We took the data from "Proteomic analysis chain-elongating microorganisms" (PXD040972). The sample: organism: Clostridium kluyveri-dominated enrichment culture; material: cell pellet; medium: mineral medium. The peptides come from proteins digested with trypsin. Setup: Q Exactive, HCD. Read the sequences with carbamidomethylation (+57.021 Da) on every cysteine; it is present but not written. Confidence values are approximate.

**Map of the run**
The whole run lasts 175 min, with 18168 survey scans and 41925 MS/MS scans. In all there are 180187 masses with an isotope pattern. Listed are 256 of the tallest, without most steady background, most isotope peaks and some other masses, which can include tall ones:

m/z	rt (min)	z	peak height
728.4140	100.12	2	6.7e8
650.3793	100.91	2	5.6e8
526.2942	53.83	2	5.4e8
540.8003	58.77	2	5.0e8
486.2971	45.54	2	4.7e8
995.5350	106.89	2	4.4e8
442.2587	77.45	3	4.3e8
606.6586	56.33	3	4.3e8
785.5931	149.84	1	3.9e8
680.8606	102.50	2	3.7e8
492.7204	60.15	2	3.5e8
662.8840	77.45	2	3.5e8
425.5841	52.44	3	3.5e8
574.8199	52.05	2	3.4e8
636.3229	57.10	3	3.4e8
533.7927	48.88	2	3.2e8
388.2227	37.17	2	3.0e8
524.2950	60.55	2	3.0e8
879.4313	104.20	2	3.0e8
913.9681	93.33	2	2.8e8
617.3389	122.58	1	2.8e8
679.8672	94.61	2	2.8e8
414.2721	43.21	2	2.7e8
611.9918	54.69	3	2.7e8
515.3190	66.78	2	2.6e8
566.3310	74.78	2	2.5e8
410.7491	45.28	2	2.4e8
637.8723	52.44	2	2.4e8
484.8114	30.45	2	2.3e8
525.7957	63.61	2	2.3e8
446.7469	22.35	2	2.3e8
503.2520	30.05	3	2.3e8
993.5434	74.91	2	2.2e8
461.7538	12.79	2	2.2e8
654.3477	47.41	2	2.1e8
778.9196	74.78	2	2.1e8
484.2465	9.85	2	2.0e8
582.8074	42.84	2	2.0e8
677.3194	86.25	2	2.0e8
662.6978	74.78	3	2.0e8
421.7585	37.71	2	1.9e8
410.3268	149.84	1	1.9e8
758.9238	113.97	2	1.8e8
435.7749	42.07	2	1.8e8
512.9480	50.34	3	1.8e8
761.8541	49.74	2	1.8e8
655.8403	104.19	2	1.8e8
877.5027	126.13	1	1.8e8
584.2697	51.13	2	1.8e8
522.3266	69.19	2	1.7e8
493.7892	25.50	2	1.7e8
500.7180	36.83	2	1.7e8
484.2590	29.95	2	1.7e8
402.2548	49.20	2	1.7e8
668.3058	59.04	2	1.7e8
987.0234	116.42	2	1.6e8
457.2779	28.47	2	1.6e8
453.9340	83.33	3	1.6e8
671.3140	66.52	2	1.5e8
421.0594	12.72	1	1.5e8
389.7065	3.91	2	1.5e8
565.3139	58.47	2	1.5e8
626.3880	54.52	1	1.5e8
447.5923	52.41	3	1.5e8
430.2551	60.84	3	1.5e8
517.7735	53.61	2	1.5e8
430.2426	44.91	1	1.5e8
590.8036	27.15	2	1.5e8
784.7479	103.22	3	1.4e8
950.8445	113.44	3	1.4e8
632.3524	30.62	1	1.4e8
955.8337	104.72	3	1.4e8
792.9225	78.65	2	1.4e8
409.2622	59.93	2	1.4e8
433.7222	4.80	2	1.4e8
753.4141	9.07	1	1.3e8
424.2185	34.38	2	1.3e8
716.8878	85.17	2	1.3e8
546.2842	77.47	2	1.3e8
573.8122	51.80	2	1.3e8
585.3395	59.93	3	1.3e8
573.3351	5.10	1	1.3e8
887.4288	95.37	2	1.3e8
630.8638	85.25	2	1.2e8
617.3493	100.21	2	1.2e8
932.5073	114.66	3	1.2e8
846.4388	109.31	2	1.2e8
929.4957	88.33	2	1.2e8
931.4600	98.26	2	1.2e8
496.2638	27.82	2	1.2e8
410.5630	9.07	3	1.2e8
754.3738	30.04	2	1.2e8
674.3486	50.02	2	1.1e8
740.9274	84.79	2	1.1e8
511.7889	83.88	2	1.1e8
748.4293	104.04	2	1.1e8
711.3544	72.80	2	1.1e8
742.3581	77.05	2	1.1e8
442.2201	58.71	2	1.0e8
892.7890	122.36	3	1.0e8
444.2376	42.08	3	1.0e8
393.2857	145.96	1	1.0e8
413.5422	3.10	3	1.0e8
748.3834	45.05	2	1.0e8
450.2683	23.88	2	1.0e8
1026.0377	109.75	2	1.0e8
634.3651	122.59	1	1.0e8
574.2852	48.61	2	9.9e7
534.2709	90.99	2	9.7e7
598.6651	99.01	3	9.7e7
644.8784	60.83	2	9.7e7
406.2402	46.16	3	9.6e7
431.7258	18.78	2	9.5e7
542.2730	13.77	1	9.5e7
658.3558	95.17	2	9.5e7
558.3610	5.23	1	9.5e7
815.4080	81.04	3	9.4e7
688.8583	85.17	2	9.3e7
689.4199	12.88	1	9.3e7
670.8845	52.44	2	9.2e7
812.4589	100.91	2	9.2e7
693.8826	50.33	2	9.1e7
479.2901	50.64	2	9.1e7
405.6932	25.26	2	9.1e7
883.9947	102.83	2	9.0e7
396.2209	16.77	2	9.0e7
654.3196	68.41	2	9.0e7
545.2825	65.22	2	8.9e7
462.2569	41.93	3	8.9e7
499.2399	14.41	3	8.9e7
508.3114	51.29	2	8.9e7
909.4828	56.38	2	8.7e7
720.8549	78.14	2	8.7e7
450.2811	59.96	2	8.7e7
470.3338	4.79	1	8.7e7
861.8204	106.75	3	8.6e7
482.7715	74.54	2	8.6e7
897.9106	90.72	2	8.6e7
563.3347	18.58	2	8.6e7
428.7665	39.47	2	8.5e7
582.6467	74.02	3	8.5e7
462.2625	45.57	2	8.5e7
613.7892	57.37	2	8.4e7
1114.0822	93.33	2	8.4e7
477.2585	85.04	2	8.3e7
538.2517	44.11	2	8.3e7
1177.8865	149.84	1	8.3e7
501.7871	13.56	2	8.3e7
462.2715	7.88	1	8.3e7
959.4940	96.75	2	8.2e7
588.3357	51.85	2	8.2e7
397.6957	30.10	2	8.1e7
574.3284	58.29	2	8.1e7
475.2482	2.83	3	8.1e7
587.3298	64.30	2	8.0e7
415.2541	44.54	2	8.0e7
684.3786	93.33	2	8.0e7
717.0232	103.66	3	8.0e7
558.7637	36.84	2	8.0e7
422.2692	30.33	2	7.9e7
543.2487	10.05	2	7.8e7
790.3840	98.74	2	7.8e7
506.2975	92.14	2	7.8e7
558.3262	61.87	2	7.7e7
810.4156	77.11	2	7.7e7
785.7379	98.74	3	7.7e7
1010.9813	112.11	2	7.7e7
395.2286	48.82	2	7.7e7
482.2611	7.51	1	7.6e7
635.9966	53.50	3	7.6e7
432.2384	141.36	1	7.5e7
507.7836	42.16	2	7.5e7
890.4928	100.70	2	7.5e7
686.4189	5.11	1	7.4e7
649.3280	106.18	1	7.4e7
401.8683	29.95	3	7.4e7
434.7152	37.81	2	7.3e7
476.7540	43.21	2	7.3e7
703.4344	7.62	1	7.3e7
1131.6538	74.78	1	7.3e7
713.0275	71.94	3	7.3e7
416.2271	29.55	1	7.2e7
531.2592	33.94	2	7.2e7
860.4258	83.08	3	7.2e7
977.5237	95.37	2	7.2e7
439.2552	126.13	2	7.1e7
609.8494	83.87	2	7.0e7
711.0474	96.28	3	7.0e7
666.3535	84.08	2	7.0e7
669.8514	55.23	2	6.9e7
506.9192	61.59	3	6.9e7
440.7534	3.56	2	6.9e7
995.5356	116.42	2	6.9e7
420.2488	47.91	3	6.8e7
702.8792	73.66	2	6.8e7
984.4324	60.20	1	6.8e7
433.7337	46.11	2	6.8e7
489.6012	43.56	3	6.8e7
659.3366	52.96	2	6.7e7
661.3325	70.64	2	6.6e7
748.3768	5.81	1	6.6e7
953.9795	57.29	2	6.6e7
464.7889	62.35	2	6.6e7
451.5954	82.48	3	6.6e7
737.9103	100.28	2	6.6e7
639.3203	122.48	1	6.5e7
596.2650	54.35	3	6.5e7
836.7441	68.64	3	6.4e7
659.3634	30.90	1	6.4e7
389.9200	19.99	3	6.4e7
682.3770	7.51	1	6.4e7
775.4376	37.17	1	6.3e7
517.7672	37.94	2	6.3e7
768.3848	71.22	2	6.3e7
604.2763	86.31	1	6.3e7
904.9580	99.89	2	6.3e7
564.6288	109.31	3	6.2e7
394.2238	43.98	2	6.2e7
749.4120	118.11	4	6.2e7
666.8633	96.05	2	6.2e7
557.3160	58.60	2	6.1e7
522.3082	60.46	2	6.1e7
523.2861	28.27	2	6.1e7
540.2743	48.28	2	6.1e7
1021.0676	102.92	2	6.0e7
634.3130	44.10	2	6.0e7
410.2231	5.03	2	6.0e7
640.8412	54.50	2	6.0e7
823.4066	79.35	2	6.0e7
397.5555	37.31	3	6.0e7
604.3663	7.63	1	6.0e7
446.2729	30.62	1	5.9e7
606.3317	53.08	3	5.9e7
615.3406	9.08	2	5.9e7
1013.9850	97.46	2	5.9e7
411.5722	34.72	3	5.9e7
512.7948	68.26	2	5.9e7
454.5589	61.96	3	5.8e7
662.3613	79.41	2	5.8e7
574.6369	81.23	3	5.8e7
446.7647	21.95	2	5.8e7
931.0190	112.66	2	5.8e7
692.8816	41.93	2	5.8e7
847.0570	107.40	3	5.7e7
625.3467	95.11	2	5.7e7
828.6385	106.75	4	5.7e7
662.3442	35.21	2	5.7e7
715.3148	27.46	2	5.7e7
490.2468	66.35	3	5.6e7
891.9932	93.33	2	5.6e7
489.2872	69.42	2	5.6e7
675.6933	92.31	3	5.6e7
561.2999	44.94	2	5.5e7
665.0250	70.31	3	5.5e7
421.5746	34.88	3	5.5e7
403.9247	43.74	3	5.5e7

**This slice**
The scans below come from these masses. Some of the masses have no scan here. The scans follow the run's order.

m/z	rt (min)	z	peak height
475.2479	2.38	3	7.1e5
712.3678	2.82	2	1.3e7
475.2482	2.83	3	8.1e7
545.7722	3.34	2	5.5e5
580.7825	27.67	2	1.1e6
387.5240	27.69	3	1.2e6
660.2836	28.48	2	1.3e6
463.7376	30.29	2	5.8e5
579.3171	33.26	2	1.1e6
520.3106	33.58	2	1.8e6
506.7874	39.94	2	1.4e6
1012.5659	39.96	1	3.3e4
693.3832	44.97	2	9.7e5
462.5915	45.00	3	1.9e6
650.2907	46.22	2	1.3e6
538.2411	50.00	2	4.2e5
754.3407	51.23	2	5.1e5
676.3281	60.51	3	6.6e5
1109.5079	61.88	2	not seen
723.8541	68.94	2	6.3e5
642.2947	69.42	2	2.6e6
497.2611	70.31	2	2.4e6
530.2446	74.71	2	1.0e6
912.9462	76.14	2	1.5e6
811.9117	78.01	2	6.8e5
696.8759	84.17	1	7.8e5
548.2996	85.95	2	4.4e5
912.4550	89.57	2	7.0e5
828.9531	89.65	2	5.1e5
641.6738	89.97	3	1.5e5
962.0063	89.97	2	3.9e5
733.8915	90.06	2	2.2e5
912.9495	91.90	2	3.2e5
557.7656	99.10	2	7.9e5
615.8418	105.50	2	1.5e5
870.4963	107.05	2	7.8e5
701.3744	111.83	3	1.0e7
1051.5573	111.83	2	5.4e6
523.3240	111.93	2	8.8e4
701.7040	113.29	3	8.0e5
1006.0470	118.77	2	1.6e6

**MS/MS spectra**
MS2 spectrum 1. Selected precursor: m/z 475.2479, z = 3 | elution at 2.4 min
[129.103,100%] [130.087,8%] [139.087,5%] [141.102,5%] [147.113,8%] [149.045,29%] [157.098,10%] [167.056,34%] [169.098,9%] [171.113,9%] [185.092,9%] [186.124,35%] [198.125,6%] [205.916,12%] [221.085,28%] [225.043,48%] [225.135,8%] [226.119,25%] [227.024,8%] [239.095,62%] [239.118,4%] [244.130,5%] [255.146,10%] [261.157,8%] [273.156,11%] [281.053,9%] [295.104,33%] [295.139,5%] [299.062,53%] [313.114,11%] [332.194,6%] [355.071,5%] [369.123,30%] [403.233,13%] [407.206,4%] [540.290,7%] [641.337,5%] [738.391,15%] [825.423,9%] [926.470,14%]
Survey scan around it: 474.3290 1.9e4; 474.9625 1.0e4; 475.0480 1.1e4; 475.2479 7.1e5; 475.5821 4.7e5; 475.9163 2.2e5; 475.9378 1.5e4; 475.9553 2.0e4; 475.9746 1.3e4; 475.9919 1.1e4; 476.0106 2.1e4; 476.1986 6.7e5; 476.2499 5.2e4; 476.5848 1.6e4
Best hit: GKSPQTSPTHAANK
Assignment confidence: confident
Identified fragments: y(1)-H2O at 129.103, b(2) at 186.124, y(7) at 738.391, y(9) at 926.470, y(4) at 403.233, b(3) at 273.156, b(3)-H2O at 255.146, b(2)-NH3 at 169.098, y(8) at 825.423, y(1) at 147.113, y(2) at 261.157, y(1)-NH3 at 130.087, y(5) at 540.290, y(3) at 332.194, y(6) at 641.337, y(2)-NH3 at 244.130, internal PTHA at 407.206

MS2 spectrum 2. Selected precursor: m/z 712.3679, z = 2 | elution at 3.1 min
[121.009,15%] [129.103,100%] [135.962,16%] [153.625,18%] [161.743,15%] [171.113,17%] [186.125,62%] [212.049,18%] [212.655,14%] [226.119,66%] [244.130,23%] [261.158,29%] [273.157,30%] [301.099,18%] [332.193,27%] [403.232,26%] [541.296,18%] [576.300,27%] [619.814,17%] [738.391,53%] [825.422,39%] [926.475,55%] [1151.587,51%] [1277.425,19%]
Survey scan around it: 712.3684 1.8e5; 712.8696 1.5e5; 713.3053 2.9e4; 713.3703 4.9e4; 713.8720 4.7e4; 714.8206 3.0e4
The same neutral mass as scan 1, at another charge. Recurring here: scan 1's b(2), b(3), y(2), y(3), y(4), y(7), y(8) and y(9).
Best hit: GKSPQTSPTHAANK
Assignment confidence: confident
Identified fragments: y(1)-H2O at 129.103, internal PQ at 226.119, b(2) at 186.125, y(9) at 926.475, y(7) at 738.391, y(11) at 1151.587, y(8) at 825.422, b(3) at 273.157, y(2) at 261.158, y(11)^2+ at 576.300, y(3) at 332.193, y(4) at 403.232, y(2)-NH3 at 244.130, y(12)^2+ at 619.814

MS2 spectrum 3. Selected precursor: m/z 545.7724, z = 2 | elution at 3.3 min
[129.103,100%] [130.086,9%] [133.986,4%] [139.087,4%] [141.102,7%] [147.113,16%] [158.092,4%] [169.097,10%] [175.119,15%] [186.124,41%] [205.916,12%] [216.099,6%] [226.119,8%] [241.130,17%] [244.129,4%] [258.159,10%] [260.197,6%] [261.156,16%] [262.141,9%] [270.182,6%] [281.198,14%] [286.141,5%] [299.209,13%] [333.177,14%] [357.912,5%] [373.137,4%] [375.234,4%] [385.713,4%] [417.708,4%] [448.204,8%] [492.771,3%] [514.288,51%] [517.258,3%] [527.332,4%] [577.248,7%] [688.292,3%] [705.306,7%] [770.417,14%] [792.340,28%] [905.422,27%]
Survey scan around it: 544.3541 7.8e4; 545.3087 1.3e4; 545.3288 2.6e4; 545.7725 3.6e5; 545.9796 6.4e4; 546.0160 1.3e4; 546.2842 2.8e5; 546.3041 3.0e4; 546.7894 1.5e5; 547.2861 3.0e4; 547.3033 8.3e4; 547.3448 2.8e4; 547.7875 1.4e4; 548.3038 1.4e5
Best hit: GKISQEDADK
Assignment confidence: confident
Identified fragments: y(1)-H2O at 129.103, b(2) at 186.124, y(7) at 792.340, y(8) at 905.422, y(1) at 147.113, b(3)-H2O at 281.198, y(3) at 333.177, b(3) at 299.209, b(2)-NH3 at 169.097, y(1)-NH3 at 130.086, y(2) at 262.141, y(4) at 448.204, y(5) at 577.248, y(6) at 705.306, internal SQ at 216.099, y(2)-H2O at 244.129, internal QED at 373.137, y(9)^2+ at 517.258

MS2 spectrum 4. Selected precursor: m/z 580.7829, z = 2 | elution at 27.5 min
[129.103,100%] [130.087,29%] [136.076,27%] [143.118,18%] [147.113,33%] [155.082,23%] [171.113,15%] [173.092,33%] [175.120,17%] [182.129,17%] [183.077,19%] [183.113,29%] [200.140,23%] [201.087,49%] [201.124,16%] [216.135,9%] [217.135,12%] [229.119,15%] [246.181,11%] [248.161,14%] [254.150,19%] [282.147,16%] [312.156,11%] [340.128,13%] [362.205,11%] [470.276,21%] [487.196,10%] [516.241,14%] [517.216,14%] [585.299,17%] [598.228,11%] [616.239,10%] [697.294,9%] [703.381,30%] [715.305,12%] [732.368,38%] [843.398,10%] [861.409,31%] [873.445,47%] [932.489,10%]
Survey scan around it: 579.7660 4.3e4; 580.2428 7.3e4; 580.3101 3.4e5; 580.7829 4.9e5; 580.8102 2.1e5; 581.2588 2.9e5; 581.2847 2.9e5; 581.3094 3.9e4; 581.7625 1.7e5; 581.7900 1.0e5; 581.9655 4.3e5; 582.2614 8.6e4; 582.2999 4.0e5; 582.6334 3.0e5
Best hit: EAVEFDSHVK
Assignment confidence: confident
Identified fragments: y(1)-H2O at 129.103, b(2) at 201.087, y(6) at 732.368, y(1) at 147.113, a(2) at 173.092, y(7) at 861.409, y(1)-NH3 at 130.087, y(4) at 470.276, b(2)-H2O at 183.077, y(5) at 585.299, b(3)-H2O at 282.147, internal DSH at 340.128, y(2) at 246.181, internal FDSH at 487.196, y(7)-H2O at 843.398

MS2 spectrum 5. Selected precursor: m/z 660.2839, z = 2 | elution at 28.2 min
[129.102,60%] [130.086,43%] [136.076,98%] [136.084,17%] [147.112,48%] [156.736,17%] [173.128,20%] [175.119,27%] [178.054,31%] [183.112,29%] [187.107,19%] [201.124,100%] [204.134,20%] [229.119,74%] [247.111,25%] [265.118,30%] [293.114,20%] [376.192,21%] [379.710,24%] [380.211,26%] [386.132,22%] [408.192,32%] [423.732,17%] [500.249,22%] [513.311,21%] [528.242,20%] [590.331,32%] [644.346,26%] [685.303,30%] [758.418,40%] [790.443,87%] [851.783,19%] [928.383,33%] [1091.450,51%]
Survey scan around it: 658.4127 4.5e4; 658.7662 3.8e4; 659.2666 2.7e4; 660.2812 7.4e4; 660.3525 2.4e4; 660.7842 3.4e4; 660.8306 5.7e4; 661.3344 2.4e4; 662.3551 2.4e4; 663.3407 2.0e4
Best hit: VEYENYNCTK
Assignment confidence: confident
Identified fragments: a(2) at 201.124, imm Y at 136.076, b(2) at 229.119, y(1)-H2O at 129.102, y(8) at 1091.450, y(1) at 147.112, y(1)-NH3 at 130.086, y(7) at 928.383, y(3) at 408.192, y(5) at 685.303, internal EY-CO at 265.118, internal EY at 293.114

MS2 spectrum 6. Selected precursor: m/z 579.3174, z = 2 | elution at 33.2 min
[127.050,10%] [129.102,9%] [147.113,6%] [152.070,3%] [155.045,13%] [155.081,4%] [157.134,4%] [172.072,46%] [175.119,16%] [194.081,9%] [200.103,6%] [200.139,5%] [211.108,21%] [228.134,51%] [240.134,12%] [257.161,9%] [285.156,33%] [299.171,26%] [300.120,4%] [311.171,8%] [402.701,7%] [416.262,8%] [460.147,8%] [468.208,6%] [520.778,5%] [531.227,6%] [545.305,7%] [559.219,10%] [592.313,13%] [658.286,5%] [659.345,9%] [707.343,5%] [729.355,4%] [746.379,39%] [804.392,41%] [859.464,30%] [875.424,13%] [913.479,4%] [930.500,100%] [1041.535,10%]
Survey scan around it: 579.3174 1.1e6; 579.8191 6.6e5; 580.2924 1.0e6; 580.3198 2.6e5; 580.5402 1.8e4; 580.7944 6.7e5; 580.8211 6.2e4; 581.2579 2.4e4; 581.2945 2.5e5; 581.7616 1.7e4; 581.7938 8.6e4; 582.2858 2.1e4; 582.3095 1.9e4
Best hit: VQALSNEQLR
Assignment confidence: confident
Identified fragments: y(8) at 930.500, b(2) at 228.134, y(6) at 746.379, y(7) at 859.464, b(3) at 299.171, b(2)-NH3 at 211.108, y(1) at 175.119, y(9)-NH3 at 1041.535, y(5) at 659.345, y(3) at 416.262, y(4) at 545.305, internal QA at 200.103, y(9)-H2O^2+ at 520.778, a(2) at 200.139, y(8)-NH3 at 913.479, y(6)-NH3 at 729.355
Likely also present: GNLAPDSCVVK, 2+, precursor 580.29. Ions: y(1) at 147.113, b(2) at 172.072, b(3) at 285.156, y(5) at 592.313, y(6) at 707.343, y(7) at 804.392, y(8) at 875.424

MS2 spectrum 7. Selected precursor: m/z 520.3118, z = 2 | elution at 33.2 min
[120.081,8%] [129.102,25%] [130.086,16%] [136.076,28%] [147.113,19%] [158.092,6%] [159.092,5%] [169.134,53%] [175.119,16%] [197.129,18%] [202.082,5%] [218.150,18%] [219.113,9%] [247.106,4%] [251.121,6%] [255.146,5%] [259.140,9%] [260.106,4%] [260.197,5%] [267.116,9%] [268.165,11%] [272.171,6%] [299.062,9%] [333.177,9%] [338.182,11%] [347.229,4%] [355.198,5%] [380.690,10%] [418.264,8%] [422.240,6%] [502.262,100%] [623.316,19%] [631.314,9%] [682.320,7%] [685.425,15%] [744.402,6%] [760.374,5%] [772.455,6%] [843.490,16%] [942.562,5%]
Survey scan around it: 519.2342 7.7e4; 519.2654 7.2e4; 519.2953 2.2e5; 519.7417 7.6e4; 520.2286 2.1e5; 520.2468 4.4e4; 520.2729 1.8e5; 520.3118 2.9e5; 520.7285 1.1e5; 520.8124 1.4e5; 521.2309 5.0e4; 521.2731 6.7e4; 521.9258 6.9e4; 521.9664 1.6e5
Best hit: PVASPGIATVK
Assignment confidence: confident
Identified fragments: a(2) at 169.134, y(1)-H2O at 129.102, y(1) at 147.113, b(2) at 197.129, y(9) at 843.490, y(1)-NH3 at 130.086, y(7) at 685.425, b(3) at 268.165, y(4) at 418.264, y(8) at 772.455, y(10) at 942.562, b(4) at 355.198, y(3) at 347.229

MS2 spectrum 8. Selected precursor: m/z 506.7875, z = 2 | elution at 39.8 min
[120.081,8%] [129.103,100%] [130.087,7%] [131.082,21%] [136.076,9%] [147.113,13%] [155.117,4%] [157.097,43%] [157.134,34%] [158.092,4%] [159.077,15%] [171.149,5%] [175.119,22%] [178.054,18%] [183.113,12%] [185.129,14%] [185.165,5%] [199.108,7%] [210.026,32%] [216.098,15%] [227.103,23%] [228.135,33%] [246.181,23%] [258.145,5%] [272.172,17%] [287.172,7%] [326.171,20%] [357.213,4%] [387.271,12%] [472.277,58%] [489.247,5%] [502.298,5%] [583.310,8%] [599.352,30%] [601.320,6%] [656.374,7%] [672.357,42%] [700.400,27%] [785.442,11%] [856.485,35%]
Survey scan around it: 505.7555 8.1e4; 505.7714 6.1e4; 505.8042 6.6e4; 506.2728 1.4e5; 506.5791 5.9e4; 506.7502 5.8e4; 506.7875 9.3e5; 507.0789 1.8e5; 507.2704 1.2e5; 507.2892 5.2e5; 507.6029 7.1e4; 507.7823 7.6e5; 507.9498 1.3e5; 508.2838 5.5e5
Best hit: GVAIAEPEVK
Assignment confidence: confident
Identified fragments: a(2) at 129.103, y(4) at 472.277, b(2) at 157.097, y(6) at 672.357, y(8) at 856.485, internal AI-CO at 157.134, b(3) at 228.135, internal EP at 227.103, y(2) at 246.181, internal PEV at 326.171, internal AI at 185.129, y(1) at 147.113, y(7) at 785.442, y(5)-H2O at 583.310, y(1)-NH3 at 130.087, internal EP-CO at 199.108, y(5) at 601.320, y(3)-H2O at 357.213
Likely also present: SAGVTPDLVR, 2+, precursor 507.78. Ions: b(2) at 159.077, y(1) at 175.119, b(3) at 216.098, y(3) at 387.271, y(4) at 502.298, y(5) at 599.352, y(6) at 700.400

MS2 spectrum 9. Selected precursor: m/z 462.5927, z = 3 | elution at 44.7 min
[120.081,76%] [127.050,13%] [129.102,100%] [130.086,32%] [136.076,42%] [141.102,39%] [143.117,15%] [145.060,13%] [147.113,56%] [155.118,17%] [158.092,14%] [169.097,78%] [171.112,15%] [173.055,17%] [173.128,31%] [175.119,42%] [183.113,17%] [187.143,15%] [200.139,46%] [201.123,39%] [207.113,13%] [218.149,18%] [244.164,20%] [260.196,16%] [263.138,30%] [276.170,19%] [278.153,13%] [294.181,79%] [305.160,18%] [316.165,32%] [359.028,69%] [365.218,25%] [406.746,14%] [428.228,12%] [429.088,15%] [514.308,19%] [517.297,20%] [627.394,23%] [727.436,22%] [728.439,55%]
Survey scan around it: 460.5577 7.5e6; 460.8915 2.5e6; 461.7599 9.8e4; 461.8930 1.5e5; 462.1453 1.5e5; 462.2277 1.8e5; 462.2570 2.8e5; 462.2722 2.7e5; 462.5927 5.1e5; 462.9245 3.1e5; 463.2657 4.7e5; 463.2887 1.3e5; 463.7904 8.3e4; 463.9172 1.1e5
Best hit: NISDKTPLGIEAK
Assignment confidence: probable
Identified fragments: y(1)-H2O at 129.102, y(1) at 147.113, a(2) at 200.139, y(2)-NH3 at 201.123, y(1)-NH3 at 130.086, y(7) at 727.436, y(5) at 517.297, y(2) at 218.149

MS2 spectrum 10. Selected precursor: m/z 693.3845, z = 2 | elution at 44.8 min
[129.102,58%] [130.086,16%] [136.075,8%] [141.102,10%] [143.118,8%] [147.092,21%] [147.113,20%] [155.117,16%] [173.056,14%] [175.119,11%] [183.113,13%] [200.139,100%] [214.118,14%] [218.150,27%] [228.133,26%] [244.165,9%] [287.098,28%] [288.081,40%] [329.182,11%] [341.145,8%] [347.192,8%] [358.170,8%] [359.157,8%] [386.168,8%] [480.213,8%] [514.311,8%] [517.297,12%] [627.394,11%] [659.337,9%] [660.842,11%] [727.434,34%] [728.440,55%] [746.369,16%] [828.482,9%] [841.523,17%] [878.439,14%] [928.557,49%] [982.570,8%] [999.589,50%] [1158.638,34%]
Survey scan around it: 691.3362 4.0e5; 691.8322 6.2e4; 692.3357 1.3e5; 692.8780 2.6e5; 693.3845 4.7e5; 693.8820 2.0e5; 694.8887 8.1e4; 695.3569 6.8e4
The same neutral mass as scan 9, at another charge and at about the same time. The peaks in common include scan 9's y(1), y(2), y(5) and y(7).
Best hit: NISDKTPLGIEAK
Assignment confidence: confident
Identified fragments: a(2) at 200.139, y(1)-H2O at 129.102, y(11) at 1158.638, y(7) at 727.434, y(2) at 218.150, b(2) at 228.133, y(1) at 147.113, y(1)-NH3 at 130.086, y(5) at 517.297, y(3)-H2O at 329.182, b(6) at 659.337, y(8) at 828.482, y(3) at 347.192
Likely also present: DGNVASITLNRPK, 2+, precursor 692.88. Ions: b(2) at 173.056, y(2) at 244.165, b(3) at 287.098, b(4) at 386.168, y(4) at 514.311, y(5) at 627.394, y(6) at 728.440, y(7) at 841.523, y(8) at 928.557, y(9) at 999.589

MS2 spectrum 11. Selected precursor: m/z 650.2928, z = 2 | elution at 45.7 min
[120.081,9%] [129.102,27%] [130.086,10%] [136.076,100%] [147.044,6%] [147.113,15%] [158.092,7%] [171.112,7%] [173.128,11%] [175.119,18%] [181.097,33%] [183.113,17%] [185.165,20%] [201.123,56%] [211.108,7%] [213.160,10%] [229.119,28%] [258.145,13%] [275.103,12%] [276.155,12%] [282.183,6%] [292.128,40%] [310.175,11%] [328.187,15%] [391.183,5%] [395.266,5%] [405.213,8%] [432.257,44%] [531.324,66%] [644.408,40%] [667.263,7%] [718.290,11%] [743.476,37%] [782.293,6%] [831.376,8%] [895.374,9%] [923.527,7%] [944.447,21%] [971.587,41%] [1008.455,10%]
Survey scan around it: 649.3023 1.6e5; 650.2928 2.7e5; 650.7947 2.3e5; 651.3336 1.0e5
Best hit: YQLIDM[Oxidation]EDEK
Assignment confidence: confident
Identified fragments: imm Y at 136.076, b(2) at 292.128, y(1)-H2O at 129.102, y(1) at 147.113, y(2)-H2O at 258.145, y(2) at 276.155, b(2)-NH3 at 275.103, y(6)-CH4SO at 718.290, y(8) at 1008.455, y(1)-NH3 at 130.086, y(7) at 895.374, b(3) at 405.213, y(7)-CH4SO at 831.376, y(5) at 667.263, y(6) at 782.293, y(3) at 391.183

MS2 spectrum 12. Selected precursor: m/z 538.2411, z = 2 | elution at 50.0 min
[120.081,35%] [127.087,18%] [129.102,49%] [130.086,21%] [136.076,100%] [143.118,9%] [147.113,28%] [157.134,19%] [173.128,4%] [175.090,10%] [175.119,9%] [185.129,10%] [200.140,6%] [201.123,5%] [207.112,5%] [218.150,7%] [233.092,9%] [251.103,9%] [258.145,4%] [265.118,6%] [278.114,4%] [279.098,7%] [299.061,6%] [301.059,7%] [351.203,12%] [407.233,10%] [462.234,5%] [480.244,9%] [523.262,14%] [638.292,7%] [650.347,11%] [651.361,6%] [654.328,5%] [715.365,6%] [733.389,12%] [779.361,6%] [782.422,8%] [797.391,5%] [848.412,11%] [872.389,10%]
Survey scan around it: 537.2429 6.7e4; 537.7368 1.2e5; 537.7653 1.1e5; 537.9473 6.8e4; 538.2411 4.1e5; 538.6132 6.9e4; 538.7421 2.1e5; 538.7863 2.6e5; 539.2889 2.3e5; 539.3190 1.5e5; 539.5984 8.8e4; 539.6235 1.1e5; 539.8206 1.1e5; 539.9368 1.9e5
Best hit: YDM[Oxidation]GIEGFK
Assignment confidence: confident
Identified fragments: imm Y at 136.076, y(1)-H2O at 129.102, imm F at 120.081, y(1) at 147.113, y(1)-NH3 at 130.086, y(3) at 351.203, y(7)-CH4SO at 733.389, y(6) at 650.347, y(8)-CH4SO at 848.412, a(2) at 251.103, y(4) at 480.244, b(2) at 279.098, y(4)-H2O at 462.234, y(7) at 797.391

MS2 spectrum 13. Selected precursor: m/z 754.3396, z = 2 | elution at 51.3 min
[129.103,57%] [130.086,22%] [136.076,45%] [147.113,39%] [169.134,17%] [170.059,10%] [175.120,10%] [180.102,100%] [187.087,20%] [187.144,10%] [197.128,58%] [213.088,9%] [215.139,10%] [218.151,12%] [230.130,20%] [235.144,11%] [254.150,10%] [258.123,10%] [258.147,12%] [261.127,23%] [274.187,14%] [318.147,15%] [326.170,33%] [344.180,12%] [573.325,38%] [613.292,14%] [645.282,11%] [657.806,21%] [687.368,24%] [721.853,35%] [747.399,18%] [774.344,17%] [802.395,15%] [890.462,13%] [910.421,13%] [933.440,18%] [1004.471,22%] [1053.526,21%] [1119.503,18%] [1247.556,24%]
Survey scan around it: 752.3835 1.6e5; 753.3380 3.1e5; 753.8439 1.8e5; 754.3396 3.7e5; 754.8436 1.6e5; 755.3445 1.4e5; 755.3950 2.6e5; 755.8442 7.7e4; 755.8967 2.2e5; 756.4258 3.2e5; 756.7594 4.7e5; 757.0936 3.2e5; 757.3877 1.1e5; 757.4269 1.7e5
Best hit: LM[Oxidation]GADAMDNPDTLK
Assignment confidence: confident
Identified fragments: b(2)-CH4SO at 197.128, y(1)-H2O at 129.103, y(1) at 147.113, y(5) at 573.325, y(6) at 687.368, y(12) at 1247.556, b(2) at 261.127, y(9) at 1004.471, y(1)-NH3 at 130.086, y(8) at 933.440, y(10) at 1119.503, y(7) at 802.395, b(3) at 318.147, b(3)-CH4SO at 254.150

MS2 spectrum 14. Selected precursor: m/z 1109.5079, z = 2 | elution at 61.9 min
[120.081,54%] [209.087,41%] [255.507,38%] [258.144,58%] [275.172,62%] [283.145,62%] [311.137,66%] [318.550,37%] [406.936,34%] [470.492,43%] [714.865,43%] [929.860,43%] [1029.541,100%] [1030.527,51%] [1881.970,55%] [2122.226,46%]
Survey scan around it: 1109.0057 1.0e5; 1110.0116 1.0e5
Best hit: FYFEDDENKPSNSANAIQK as its M+1 isotope
Assignment confidence: possible
Identified fragments: y(10) at 1029.541, b(2) at 311.137, a(2) at 283.145, y(2) at 275.172, y(2)-NH3 at 258.144, imm F at 120.081

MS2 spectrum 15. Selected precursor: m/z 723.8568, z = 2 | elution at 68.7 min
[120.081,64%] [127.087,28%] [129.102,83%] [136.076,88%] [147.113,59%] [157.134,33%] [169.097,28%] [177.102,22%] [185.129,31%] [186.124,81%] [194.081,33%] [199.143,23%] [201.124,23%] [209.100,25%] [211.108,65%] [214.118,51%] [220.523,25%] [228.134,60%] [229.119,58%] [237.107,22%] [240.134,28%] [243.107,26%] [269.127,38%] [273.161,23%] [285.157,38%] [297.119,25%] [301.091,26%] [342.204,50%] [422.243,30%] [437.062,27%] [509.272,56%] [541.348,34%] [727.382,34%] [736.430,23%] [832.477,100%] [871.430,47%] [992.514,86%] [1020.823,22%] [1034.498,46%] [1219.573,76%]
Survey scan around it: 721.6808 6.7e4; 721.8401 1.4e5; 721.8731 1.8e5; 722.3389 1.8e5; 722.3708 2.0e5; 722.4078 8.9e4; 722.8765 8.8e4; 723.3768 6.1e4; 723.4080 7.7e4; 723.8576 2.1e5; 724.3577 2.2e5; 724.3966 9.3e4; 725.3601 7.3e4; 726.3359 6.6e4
Best hit: VQGGAYGSFASFQK
Assignment confidence: confident
Identified fragments: imm Y at 136.076, y(1)-H2O at 129.102, y(12) at 1219.573, b(2)-NH3 at 211.108, imm F at 120.081, b(2) at 228.134, y(1) at 147.113, y(4) at 509.272, y(8) at 871.430, y(9) at 1034.498, b(3) at 285.157, y(6) at 727.382, y(3) at 422.243, internal QGG at 243.107

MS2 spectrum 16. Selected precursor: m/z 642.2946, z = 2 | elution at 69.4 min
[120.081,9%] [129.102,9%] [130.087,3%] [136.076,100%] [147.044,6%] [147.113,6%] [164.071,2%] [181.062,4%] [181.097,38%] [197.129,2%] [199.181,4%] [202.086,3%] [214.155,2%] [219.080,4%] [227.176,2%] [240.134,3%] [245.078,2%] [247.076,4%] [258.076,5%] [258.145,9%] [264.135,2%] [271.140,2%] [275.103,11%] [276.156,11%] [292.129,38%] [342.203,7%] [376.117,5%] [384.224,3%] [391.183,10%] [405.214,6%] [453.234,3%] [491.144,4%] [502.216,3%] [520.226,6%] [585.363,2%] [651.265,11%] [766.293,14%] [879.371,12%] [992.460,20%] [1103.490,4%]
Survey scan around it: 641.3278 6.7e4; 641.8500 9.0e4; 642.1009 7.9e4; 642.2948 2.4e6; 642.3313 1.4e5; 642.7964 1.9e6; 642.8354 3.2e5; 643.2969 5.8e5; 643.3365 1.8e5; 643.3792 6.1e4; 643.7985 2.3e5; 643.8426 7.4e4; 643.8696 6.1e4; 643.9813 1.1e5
Against scan 11, the neutral mass is about 16.00 Da lighter. Recurring here: that scan's b(2), b(3), y(1), y(2) and y(3). Shifted by that mass: that scan's y(5) to 651.265, y(6) to 766.293, y(7) to 879.371, y(8) to 992.460.
Best hit: YQLIDMEDEK
Assignment confidence: confident
Identified fragments: imm Y at 136.076, b(2) at 292.129, y(8) at 992.460, y(6) at 766.293, y(7) at 879.371, b(2)-NH3 at 275.103, y(2) at 276.156, y(5) at 651.265, y(3) at 391.183, y(2)-H2O at 258.145, y(1)-H2O at 129.102, internal LID at 342.203, b(3) at 405.214, y(4) at 520.226, y(1) at 147.113, internal DME at 376.117, y(9)-NH3 at 1103.490, internal LI-CO at 199.181, internal DM-CO at 219.080, internal DM at 247.076, internal DMED at 491.144, y(1)-NH3 at 130.087, y(4)-H2O at 502.216, internal ED at 245.078, internal LI at 227.176, a(2) at 264.135

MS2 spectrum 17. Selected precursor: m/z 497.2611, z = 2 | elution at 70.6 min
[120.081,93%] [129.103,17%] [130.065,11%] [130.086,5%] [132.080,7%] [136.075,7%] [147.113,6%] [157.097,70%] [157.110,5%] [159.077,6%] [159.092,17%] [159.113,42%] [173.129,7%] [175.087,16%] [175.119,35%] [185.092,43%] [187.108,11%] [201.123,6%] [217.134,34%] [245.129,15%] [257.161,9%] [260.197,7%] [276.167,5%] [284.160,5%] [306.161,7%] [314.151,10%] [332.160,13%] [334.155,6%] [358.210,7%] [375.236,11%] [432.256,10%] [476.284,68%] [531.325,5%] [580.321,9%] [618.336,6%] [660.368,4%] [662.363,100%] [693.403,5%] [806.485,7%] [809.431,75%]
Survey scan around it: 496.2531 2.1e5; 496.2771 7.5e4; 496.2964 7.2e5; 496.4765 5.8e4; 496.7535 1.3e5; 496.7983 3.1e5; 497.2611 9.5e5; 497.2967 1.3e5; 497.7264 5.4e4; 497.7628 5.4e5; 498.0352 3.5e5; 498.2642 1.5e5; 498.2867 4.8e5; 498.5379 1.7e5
Best hit: SPFWTTVR
Assignment confidence: confident
Identified fragments: y(5) at 662.363, imm F at 120.081, y(6) at 809.431, a(2) at 157.097, y(4) at 476.284, b(2) at 185.092, y(1) at 175.119, internal PF-CO at 217.134, imm W at 159.092, internal PF at 245.129, b(3) at 332.160, y(3) at 375.236, b(3)-H2O at 314.151, y(2)-NH3 at 257.161, internal TV-CO at 173.129, y(3)-NH3 at 358.210, internal FW-CO at 306.161, internal TV at 201.123, internal FW at 334.155, y(1)-H2O at 157.110

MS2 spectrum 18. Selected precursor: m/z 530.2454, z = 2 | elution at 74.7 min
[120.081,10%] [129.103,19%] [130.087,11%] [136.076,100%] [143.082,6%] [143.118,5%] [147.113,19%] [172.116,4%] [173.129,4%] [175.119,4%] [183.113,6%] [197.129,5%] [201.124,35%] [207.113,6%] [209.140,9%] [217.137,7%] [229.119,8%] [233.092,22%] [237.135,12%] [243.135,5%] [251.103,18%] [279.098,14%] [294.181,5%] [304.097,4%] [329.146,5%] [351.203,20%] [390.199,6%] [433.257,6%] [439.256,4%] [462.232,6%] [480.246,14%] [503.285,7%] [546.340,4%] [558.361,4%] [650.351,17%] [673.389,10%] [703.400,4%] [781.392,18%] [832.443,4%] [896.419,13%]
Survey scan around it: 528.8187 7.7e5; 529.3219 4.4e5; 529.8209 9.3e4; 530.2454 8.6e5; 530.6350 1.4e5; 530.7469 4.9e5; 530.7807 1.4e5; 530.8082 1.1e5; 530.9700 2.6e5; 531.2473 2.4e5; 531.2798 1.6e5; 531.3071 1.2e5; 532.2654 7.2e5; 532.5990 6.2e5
Against scan 12, the neutral mass is about 15.99 Da lighter. Shared peaks include scan 12's b(2), y(1), y(3), y(4) and y(6). Moved by the same mass: that scan's y(7) to 781.392.
Best hit: YDMGIEGFK
Assignment confidence: confident
Identified fragments: imm Y at 136.076, y(3) at 351.203, y(1) at 147.113, y(1)-H2O at 129.103, a(2) at 251.103, y(7) at 781.392, y(6) at 650.351, b(2) at 279.098, y(4) at 480.246, y(8) at 896.419, y(1)-NH3 at 130.087, imm F at 120.081, y(4)-H2O at 462.232, y(2) at 294.181, internal IE at 243.135, internal DMG at 304.097

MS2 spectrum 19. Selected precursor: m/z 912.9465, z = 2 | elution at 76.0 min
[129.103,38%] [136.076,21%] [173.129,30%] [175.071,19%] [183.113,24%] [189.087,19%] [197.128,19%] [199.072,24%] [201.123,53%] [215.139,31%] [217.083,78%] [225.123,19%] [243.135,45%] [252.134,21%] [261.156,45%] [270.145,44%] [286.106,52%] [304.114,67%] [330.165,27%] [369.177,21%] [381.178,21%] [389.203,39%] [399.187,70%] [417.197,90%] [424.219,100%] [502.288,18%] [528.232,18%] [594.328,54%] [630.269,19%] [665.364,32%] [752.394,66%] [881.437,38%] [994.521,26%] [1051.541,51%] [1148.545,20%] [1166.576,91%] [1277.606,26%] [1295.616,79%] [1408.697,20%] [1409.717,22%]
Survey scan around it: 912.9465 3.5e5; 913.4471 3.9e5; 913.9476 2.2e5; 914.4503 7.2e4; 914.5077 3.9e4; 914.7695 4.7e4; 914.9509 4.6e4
Best hit: ISSEIEN[Deamidated]GLESAGIYNK
Assignment confidence: confident
Identified fragments: y(3) at 424.219, y(11) at 1166.576, b(4) at 417.197, y(12) at 1295.616, internal SE at 217.083, b(4)-H2O at 399.187, internal SSE at 304.114, y(7) at 752.394, y(5) at 594.328, b(2) at 201.123, internal SSE-H2O at 286.106, y(10) at 1051.541, internal EI at 243.135, y(2) at 261.156, b(3)-H2O at 270.145, a(4) at 389.203, y(8) at 881.437, y(1)-H2O at 129.103, y(6) at 665.364, internal EI-CO at 215.139, a(2) at 173.129, internal SEI at 330.165, y(12)-H2O at 1277.606, y(9) at 994.521, internal SE-H2O at 199.072, b(2)-H2O at 183.113, imm Y at 136.076, y(13) at 1408.697, internal SE-CO at 189.087, internal SS at 175.071, internal EI-H2O at 225.123

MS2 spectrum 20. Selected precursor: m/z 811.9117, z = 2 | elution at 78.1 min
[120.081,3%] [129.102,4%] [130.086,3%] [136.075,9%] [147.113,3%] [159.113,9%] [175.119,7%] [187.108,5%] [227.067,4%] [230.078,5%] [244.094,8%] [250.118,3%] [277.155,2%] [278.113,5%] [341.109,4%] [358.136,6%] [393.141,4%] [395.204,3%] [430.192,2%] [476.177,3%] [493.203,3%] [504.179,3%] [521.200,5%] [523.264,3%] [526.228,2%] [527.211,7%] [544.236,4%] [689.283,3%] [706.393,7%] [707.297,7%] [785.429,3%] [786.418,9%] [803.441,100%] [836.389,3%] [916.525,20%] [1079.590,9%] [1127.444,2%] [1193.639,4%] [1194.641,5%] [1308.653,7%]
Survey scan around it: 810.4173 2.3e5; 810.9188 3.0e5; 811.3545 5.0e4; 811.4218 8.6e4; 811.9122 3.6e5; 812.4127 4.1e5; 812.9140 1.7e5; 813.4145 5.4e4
Best hit: SVQDNYIPPTIGYR
Assignment confidence: confident
Identified fragments: y(7) at 803.441, y(8) at 916.525, imm Y at 136.075, y(7)-NH3 at 786.418, y(9) at 1079.590, a(2) at 159.113, internal QD at 244.094, y(1) at 175.119, b(6) at 707.297, b(5)-NH3 at 527.211, y(11) at 1308.653, y(6) at 706.393, internal QDN at 358.136, b(2) at 187.108, internal DN at 230.078, internal NY at 278.113, internal QDNY at 521.200, y(10) M+1 at 1194.641, y(10) at 1193.639, internal DNY at 393.141, b(5) at 544.236, internal NY-CO at 250.118, y(3) at 395.204, y(7)-H2O at 785.429, b(6)-H2O at 689.283, b(5)-H2O at 526.228, internal YI at 277.155, b(4) at 430.192

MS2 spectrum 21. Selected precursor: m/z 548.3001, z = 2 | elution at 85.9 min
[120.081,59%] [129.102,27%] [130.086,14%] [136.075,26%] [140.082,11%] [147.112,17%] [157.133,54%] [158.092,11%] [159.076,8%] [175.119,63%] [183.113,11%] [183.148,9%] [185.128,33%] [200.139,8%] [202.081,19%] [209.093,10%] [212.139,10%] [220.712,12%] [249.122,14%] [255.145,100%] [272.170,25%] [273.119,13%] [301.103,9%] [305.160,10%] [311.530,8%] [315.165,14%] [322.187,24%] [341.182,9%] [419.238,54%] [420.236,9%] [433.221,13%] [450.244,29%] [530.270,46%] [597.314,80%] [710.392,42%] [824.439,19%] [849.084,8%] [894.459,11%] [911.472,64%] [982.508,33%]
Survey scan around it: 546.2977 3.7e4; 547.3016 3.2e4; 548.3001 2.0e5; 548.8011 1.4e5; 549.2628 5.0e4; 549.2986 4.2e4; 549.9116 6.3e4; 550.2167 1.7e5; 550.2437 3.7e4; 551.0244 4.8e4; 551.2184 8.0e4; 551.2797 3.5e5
Best hit: LASNLFQFR
Assignment confidence: confident
Identified fragments: y(4) at 597.314, y(7) at 911.472, y(1) at 175.119, imm F at 120.081, a(2) at 157.133, y(5) at 710.392, b(2) at 185.128, y(8) at 982.508, y(3) at 450.244, y(2) at 322.187, y(6) at 824.439, internal SN at 202.081, internal SNL at 315.165, y(3)-NH3 at 433.221, internal ASN at 273.119, y(1)-NH3 at 158.092, y(2)-NH3 at 305.160, internal AS at 159.076

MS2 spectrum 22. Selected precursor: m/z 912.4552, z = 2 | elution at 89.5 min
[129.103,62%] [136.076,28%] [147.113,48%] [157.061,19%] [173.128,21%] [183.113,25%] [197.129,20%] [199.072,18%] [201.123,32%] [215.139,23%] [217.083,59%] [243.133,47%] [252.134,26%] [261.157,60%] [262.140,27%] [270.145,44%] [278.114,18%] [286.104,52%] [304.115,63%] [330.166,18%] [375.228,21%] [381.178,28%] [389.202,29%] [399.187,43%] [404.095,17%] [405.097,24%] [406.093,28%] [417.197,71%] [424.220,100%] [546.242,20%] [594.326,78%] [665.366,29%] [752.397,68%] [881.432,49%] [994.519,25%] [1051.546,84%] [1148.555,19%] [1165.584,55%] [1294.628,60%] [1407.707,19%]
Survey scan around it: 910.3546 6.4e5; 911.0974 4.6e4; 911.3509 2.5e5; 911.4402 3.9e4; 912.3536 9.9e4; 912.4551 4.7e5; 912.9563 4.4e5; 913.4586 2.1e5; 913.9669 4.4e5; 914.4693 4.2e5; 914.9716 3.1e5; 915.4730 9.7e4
Relative to scan 19, this peptide measures about 0.98 Da lighter. The peaks in common include scan 19's y(2), y(3), y(5), y(6), y(7), y(8), y(9) and y(10). Moved by the same mass: that scan's y(11) to 1165.584, y(12) to 1294.628, y(13) to 1407.707.
Best hit: ISSEIENGLESAGIYNK
Assignment confidence: confident
Identified fragments: y(3) at 424.220, y(10) at 1051.546, y(5) at 594.326, b(4) at 417.197, y(7) at 752.397, internal SSE at 304.115, y(1)-H2O at 129.103, y(12) at 1294.628, y(2) at 261.157, internal SE at 217.083, y(11) at 1165.584, internal SSE-H2O at 286.104, y(8) at 881.432, y(1) at 147.113, internal EI at 243.133, b(3)-H2O at 270.145, b(4)-H2O at 399.187, b(2) at 201.123, y(6) at 665.366, a(4) at 389.202, imm Y at 136.076, y(9) at 994.519, b(2)-H2O at 183.113, internal EI-CO at 215.139, a(2) at 173.128, y(13) at 1407.707, y(11)-NH3 at 1148.555, internal SE-H2O at 199.072, internal SEI at 330.166, internal YN at 278.114

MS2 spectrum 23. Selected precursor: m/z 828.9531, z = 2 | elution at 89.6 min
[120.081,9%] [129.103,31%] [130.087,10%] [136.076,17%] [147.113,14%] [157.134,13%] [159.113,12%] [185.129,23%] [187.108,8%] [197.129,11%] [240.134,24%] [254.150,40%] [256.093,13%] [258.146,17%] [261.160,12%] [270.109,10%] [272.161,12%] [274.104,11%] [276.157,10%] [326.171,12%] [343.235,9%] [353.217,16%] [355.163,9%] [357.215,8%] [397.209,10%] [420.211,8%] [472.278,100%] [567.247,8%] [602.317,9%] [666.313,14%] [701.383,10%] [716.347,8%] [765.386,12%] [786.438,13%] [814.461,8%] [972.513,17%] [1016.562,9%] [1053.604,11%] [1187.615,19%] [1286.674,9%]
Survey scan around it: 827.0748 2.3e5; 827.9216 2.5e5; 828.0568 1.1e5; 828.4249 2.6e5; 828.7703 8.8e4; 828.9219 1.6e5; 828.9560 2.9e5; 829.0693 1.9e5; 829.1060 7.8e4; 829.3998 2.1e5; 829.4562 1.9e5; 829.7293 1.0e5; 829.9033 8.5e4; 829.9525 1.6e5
Best hit: IASVVSQWTNVPVEK
Assignment confidence: confident
Identified fragments: y(4) at 472.278, b(3)-H2O at 254.150, y(1)-H2O at 129.103, b(2) at 185.129, y(10) at 1187.615, b(9) at 972.513, y(2)-H2O at 258.146, b(4)-H2O at 353.217, y(1) at 147.113, a(2) at 157.134, y(7) at 786.438, b(3) at 272.161, internal SV-CO at 159.113, internal PVE at 326.171, internal VP at 197.129, y(2) at 276.157, y(1)-NH3 at 130.087, y(11) at 1286.674, y(3)-H2O at 357.215, internal SV at 187.108

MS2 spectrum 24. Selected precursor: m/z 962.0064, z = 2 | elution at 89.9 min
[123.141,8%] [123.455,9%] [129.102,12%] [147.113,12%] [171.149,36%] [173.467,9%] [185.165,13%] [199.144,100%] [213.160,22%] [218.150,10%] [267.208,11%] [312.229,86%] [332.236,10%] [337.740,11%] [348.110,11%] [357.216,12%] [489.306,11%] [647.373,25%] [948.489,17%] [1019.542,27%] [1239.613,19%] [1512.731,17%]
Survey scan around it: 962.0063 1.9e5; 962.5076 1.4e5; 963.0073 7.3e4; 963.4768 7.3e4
Best hit: VVLVSGEGYADSVSASALAK
Assignment confidence: confident
Identified fragments: b(2) at 199.144, b(3) at 312.229, a(2) at 171.149, y(11) at 1019.542, y(7) at 647.373, internal VL at 213.160, y(13) at 1239.613, y(10) at 948.489, y(16) at 1512.731, internal VL-CO at 185.165, y(1)-H2O at 129.102, internal LVSG at 357.216, y(1) at 147.113, y(5) at 489.306, y(2) at 218.150

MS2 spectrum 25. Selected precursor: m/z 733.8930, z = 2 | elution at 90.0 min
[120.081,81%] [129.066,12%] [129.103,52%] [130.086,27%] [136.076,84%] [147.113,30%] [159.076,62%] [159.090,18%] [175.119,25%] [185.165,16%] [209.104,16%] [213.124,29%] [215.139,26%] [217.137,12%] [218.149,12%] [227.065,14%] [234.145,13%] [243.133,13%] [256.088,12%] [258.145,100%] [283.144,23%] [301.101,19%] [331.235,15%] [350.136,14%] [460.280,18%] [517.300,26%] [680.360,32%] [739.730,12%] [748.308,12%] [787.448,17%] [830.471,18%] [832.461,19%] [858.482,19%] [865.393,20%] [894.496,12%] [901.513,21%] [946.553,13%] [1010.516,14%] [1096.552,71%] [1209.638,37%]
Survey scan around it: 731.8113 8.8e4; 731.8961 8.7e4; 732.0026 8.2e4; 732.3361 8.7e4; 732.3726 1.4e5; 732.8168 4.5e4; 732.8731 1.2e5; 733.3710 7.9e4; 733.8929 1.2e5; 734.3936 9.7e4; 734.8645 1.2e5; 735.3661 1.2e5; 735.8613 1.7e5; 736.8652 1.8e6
Best hit: TGVISDTLYGEIAK
Assignment confidence: confident
Identified fragments: b(3) at 258.145, imm Y at 136.076, y(10) at 1096.552, b(2) at 159.076, y(1)-H2O at 129.103, y(11) at 1209.638, y(6) at 680.360, y(1) at 147.113, y(1)-NH3 at 130.086, y(5) at 517.300, internal TL at 215.139, y(4) at 460.280, y(3) at 331.235, internal YGE at 350.136, internal EI at 243.133, y(8) at 894.496, y(2) at 218.149

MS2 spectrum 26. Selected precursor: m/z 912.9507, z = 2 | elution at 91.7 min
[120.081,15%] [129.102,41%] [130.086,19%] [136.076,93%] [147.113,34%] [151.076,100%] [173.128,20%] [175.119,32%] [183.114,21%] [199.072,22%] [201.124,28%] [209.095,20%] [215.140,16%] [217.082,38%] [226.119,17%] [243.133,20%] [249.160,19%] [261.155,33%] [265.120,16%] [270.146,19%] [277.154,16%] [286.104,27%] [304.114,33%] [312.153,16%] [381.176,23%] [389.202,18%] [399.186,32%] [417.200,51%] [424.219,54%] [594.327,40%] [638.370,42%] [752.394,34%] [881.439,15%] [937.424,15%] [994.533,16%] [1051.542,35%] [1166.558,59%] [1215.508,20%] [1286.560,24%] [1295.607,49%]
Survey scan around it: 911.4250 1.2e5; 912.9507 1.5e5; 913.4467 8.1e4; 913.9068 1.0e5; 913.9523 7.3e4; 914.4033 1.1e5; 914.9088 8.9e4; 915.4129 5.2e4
The same precursor as scan 19, but 16 min later. Shared peaks include scan 19's y(3), y(5), y(7), y(8), y(9), y(10), y(11) and y(12).
Best hit: ISSEIEN[Deamidated]GLESAGIYNK
Assignment confidence: probable
Identified fragments: imm Y at 136.076, y(11) at 1166.558, y(3) at 424.219, b(4) at 417.200, y(12) at 1295.607, y(1)-H2O at 129.102, y(5) at 594.327, internal SE at 217.082, y(10) at 1051.542, y(1) at 147.113, y(7) at 752.394, internal SSE at 304.114, y(2) at 261.155, b(4)-H2O at 399.186, b(2) at 201.124, internal SSE-H2O at 286.104, internal SE-H2O at 199.072, b(2)-H2O at 183.114, internal EI at 243.133, a(2) at 173.128, b(3)-H2O at 270.146, y(1)-NH3 at 130.086, internal IY-CO at 249.160, a(4) at 389.202, y(9) at 994.533, internal IY at 277.154, internal EI-CO at 215.140, y(8) at 881.439

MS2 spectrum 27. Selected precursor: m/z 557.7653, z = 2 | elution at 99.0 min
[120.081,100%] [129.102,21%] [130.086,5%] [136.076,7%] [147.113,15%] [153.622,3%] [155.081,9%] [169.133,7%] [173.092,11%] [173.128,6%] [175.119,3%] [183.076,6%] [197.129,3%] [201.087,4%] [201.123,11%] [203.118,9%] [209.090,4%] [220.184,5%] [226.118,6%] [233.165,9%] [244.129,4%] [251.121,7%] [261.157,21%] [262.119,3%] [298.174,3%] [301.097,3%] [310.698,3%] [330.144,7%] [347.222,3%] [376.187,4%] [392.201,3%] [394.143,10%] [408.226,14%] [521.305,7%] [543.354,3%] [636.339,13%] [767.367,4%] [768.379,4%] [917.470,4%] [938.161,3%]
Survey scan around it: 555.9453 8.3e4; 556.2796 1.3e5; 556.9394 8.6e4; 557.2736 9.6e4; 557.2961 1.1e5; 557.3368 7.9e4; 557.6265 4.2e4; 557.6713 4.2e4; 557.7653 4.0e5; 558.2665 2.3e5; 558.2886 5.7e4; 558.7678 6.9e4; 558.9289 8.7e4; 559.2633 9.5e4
Best hit: EAFMDIFNK
Assignment confidence: confident
Identified fragments: imm F at 120.081, y(2) at 261.157, y(1)-H2O at 129.102, y(1) at 147.113, y(3) at 408.226, y(5) at 636.339, a(2) at 173.092, internal FMD at 394.143, y(4) at 521.305, b(3)-H2O at 330.144, b(2)-H2O at 183.076, y(1)-NH3 at 130.086, b(2) at 201.087, y(2)-NH3 at 244.129, y(6) at 767.367, internal DIF at 376.187, internal FN at 262.119

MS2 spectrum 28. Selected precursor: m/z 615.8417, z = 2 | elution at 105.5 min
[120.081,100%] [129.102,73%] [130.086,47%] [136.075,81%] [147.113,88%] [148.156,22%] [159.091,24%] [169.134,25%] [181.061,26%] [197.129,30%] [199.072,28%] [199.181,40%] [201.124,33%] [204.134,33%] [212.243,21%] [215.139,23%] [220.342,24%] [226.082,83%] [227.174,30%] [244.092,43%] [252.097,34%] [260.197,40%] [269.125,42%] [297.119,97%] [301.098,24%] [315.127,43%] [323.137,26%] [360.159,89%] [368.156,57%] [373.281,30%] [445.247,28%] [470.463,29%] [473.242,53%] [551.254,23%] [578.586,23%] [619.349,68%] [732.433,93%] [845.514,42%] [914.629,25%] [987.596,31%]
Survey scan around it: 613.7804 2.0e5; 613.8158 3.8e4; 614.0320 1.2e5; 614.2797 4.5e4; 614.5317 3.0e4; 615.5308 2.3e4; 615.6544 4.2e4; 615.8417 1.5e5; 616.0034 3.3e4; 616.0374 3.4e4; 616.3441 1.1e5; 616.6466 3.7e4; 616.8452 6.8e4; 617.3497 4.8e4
Best hit: ENAAIIMDILK
Assignment confidence: confident
Identified fragments: b(3)-H2O at 297.119, y(6) at 732.433, internal IMD at 360.159, y(1) at 147.113, b(2)-H2O at 226.082, y(1)-H2O at 129.102, y(5) at 619.349, b(4)-H2O at 368.156, internal IIMD at 473.242, y(1)-NH3 at 130.086, b(3) at 315.127, b(2) at 244.092, y(7) at 845.514, internal II-CO at 199.181, y(2) at 260.197, y(9) at 987.596, y(3) at 373.281, internal II at 227.174

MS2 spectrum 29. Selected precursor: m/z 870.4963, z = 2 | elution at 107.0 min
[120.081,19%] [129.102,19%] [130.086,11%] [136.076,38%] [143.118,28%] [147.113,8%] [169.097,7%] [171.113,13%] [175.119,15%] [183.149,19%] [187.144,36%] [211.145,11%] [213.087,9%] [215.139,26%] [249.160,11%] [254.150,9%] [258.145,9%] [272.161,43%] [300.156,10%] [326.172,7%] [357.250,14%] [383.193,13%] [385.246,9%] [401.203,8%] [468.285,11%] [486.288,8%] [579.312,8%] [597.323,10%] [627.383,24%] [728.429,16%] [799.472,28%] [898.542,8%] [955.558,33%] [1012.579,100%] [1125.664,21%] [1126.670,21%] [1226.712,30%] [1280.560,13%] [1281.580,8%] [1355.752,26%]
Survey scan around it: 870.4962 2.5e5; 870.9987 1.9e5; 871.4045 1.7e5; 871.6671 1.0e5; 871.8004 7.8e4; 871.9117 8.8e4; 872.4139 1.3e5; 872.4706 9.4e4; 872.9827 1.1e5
Best hit: TLGIETLGGVATPLIER
Assignment confidence: confident
Identified fragments: b(11) at 1012.579, b(3) at 272.161, a(2) at 187.144, y(9) at 955.558, y(12) at 1226.712, y(7) at 799.472, internal LG-CO at 143.118, y(13) at 1355.752, b(2) at 215.139, y(5) at 627.383, y(11) M+1 at 1126.670, y(11) at 1125.664, internal PL-CO at 183.149, b(7) at 728.429, y(1) at 175.119, a(4) at 357.250, internal LG at 171.113, internal PL at 211.145, internal GIE at 300.156, b(6)-H2O at 597.323, b(3)-H2O at 254.150, b(4) at 385.246, y(8) at 898.542, internal GIET at 401.203

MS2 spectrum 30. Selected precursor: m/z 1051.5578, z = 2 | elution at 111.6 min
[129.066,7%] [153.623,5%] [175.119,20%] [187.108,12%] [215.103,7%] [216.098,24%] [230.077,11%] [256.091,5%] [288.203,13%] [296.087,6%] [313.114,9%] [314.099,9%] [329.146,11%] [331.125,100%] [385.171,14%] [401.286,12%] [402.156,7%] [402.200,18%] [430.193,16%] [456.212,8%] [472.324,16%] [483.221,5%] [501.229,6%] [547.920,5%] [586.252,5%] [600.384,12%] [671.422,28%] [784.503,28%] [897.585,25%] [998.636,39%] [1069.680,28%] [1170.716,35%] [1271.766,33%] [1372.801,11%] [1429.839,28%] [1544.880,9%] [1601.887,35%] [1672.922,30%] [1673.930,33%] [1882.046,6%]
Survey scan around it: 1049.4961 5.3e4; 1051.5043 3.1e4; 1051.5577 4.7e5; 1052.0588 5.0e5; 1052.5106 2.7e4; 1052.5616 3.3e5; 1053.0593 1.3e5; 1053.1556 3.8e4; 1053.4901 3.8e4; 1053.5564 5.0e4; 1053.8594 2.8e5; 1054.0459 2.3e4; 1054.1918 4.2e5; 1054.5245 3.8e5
Best hit: TNDVAGDGTTTATLLAQAIIR
Assignment confidence: confident
Identified fragments: b(3) at 331.125, y(9) at 998.636, y(11) at 1170.716, y(16) at 1601.887, y(12) at 1271.766, y(17) M+1 at 1673.930, y(17) at 1672.922, y(7) at 784.503, y(14) at 1429.839, y(6) at 671.422, y(10) at 1069.680, y(8) at 897.585, b(2) at 216.098, y(1) at 175.119, a(4) at 402.200, b(4) at 430.193, y(4) at 472.324, y(2) at 288.203, y(5) at 600.384, internal DV-CO at 187.108, y(3) at 401.286, y(13) at 1372.801, internal NDV at 329.146, internal ND at 230.077, y(15) at 1544.880, b(3)-H2O at 313.114, b(3)-NH3 at 314.099, internal AG at 129.066, internal DV at 215.103, b(5) at 501.229, b(5)-H2O at 483.221

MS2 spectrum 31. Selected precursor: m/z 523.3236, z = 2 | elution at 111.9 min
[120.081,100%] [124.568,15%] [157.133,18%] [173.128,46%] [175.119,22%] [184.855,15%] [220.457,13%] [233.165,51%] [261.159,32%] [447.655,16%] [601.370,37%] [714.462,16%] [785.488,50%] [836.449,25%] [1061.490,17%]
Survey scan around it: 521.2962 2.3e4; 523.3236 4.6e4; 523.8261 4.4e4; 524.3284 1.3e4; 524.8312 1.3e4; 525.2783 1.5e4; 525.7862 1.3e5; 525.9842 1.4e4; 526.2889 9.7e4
Best hit: IFALAELLR
Assignment confidence: probable
Identified fragments: imm F at 120.081, a(2) at 233.165, y(7) at 785.488, y(5) at 601.370, b(2) at 261.159, y(1) at 175.119, y(6) at 714.462

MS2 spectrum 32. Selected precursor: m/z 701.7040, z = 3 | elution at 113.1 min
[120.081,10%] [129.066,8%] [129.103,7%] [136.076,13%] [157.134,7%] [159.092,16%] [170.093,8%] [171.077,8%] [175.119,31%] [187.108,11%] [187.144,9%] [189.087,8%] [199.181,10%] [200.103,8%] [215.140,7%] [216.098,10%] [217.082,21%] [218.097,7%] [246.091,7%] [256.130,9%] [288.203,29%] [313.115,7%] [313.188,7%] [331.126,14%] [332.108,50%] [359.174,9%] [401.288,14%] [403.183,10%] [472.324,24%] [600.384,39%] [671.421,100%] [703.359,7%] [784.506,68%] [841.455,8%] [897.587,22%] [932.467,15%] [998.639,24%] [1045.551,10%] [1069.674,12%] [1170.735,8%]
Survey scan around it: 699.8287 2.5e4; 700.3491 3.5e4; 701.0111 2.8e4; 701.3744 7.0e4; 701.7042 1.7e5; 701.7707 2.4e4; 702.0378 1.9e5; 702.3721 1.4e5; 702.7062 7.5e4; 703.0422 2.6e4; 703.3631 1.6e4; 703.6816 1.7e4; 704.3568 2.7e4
Best hit: TNDVAGDGTTTATLLAQAIIR as its M+1 isotope
Assignment confidence: possible
Alternatives: TN[Deamidated]DVAGDGTTTATLLAQAIIR, unlikely
Identified fragments (best match): y(6) at 671.421, y(7) at 784.506, y(5) at 600.384, y(1) at 175.119, y(2) at 288.203, y(4) at 472.324, y(9) at 998.639, y(8) at 897.587, b(3) at 331.126, y(3) at 401.288, y(10) at 1069.674, b(2) at 216.098, internal TL-CO at 187.144, internal AG at 129.066, internal AQ at 200.103, b(3)-H2O at 313.115, internal TL at 215.140, internal LAQ at 313.188

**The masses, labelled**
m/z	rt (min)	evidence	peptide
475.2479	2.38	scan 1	GKSPQTSPTHAANK
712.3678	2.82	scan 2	GKSPQTSPTHAANK
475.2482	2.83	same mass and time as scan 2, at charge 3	GKSPQTSPTHAANK
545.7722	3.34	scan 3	GKISQEDADK
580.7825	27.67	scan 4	EAVEFDSHVK
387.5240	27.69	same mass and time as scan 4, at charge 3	EAVEFDSHVK
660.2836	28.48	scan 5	VEYENYNCTK
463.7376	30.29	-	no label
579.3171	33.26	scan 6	VQALSNEQLR
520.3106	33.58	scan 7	PVASPGIATVK
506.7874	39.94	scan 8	GVAIAEPEVK
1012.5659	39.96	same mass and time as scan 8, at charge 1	GVAIAEPEVK
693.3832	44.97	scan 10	NISDKTPLGIEAK
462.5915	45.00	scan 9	NISDKTPLGIEAK
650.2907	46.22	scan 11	YQLIDM[Oxidation]EDEK
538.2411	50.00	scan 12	YDM[Oxidation]GIEGFK
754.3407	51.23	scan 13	LM[Oxidation]GADAMDNPDTLK
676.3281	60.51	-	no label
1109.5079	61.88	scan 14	FYFEDDENKPSNSANAIQK as its M+1 isotope (uncertain)
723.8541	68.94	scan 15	VQGGAYGSFASFQK
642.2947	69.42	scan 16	YQLIDMEDEK
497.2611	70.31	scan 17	SPFWTTVR
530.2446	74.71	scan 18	YDMGIEGFK
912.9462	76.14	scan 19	ISSEIEN[Deamidated]GLESAGIYNK
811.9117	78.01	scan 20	SVQDNYIPPTIGYR
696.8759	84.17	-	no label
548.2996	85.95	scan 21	LASNLFQFR
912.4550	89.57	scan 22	ISSEIENGLESAGIYNK
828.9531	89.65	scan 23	IASVVSQWTNVPVEK
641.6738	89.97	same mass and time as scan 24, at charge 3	VVLVSGEGYADSVSASALAK
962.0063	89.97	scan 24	VVLVSGEGYADSVSASALAK
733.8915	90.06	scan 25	TGVISDTLYGEIAK
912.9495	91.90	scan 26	ISSEIEN[Deamidated]GLESAGIYNK
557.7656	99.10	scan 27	EAFMDIFNK
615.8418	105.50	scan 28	ENAAIIMDILK
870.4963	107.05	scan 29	TLGIETLGGVATPLIER
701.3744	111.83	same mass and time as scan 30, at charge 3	TNDVAGDGTTTATLLAQAIIR
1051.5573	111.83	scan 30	TNDVAGDGTTTATLLAQAIIR
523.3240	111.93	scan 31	IFALAELLR
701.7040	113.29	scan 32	TNDVAGDGTTTATLLAQAIIR as its M+1 isotope (only a guess)
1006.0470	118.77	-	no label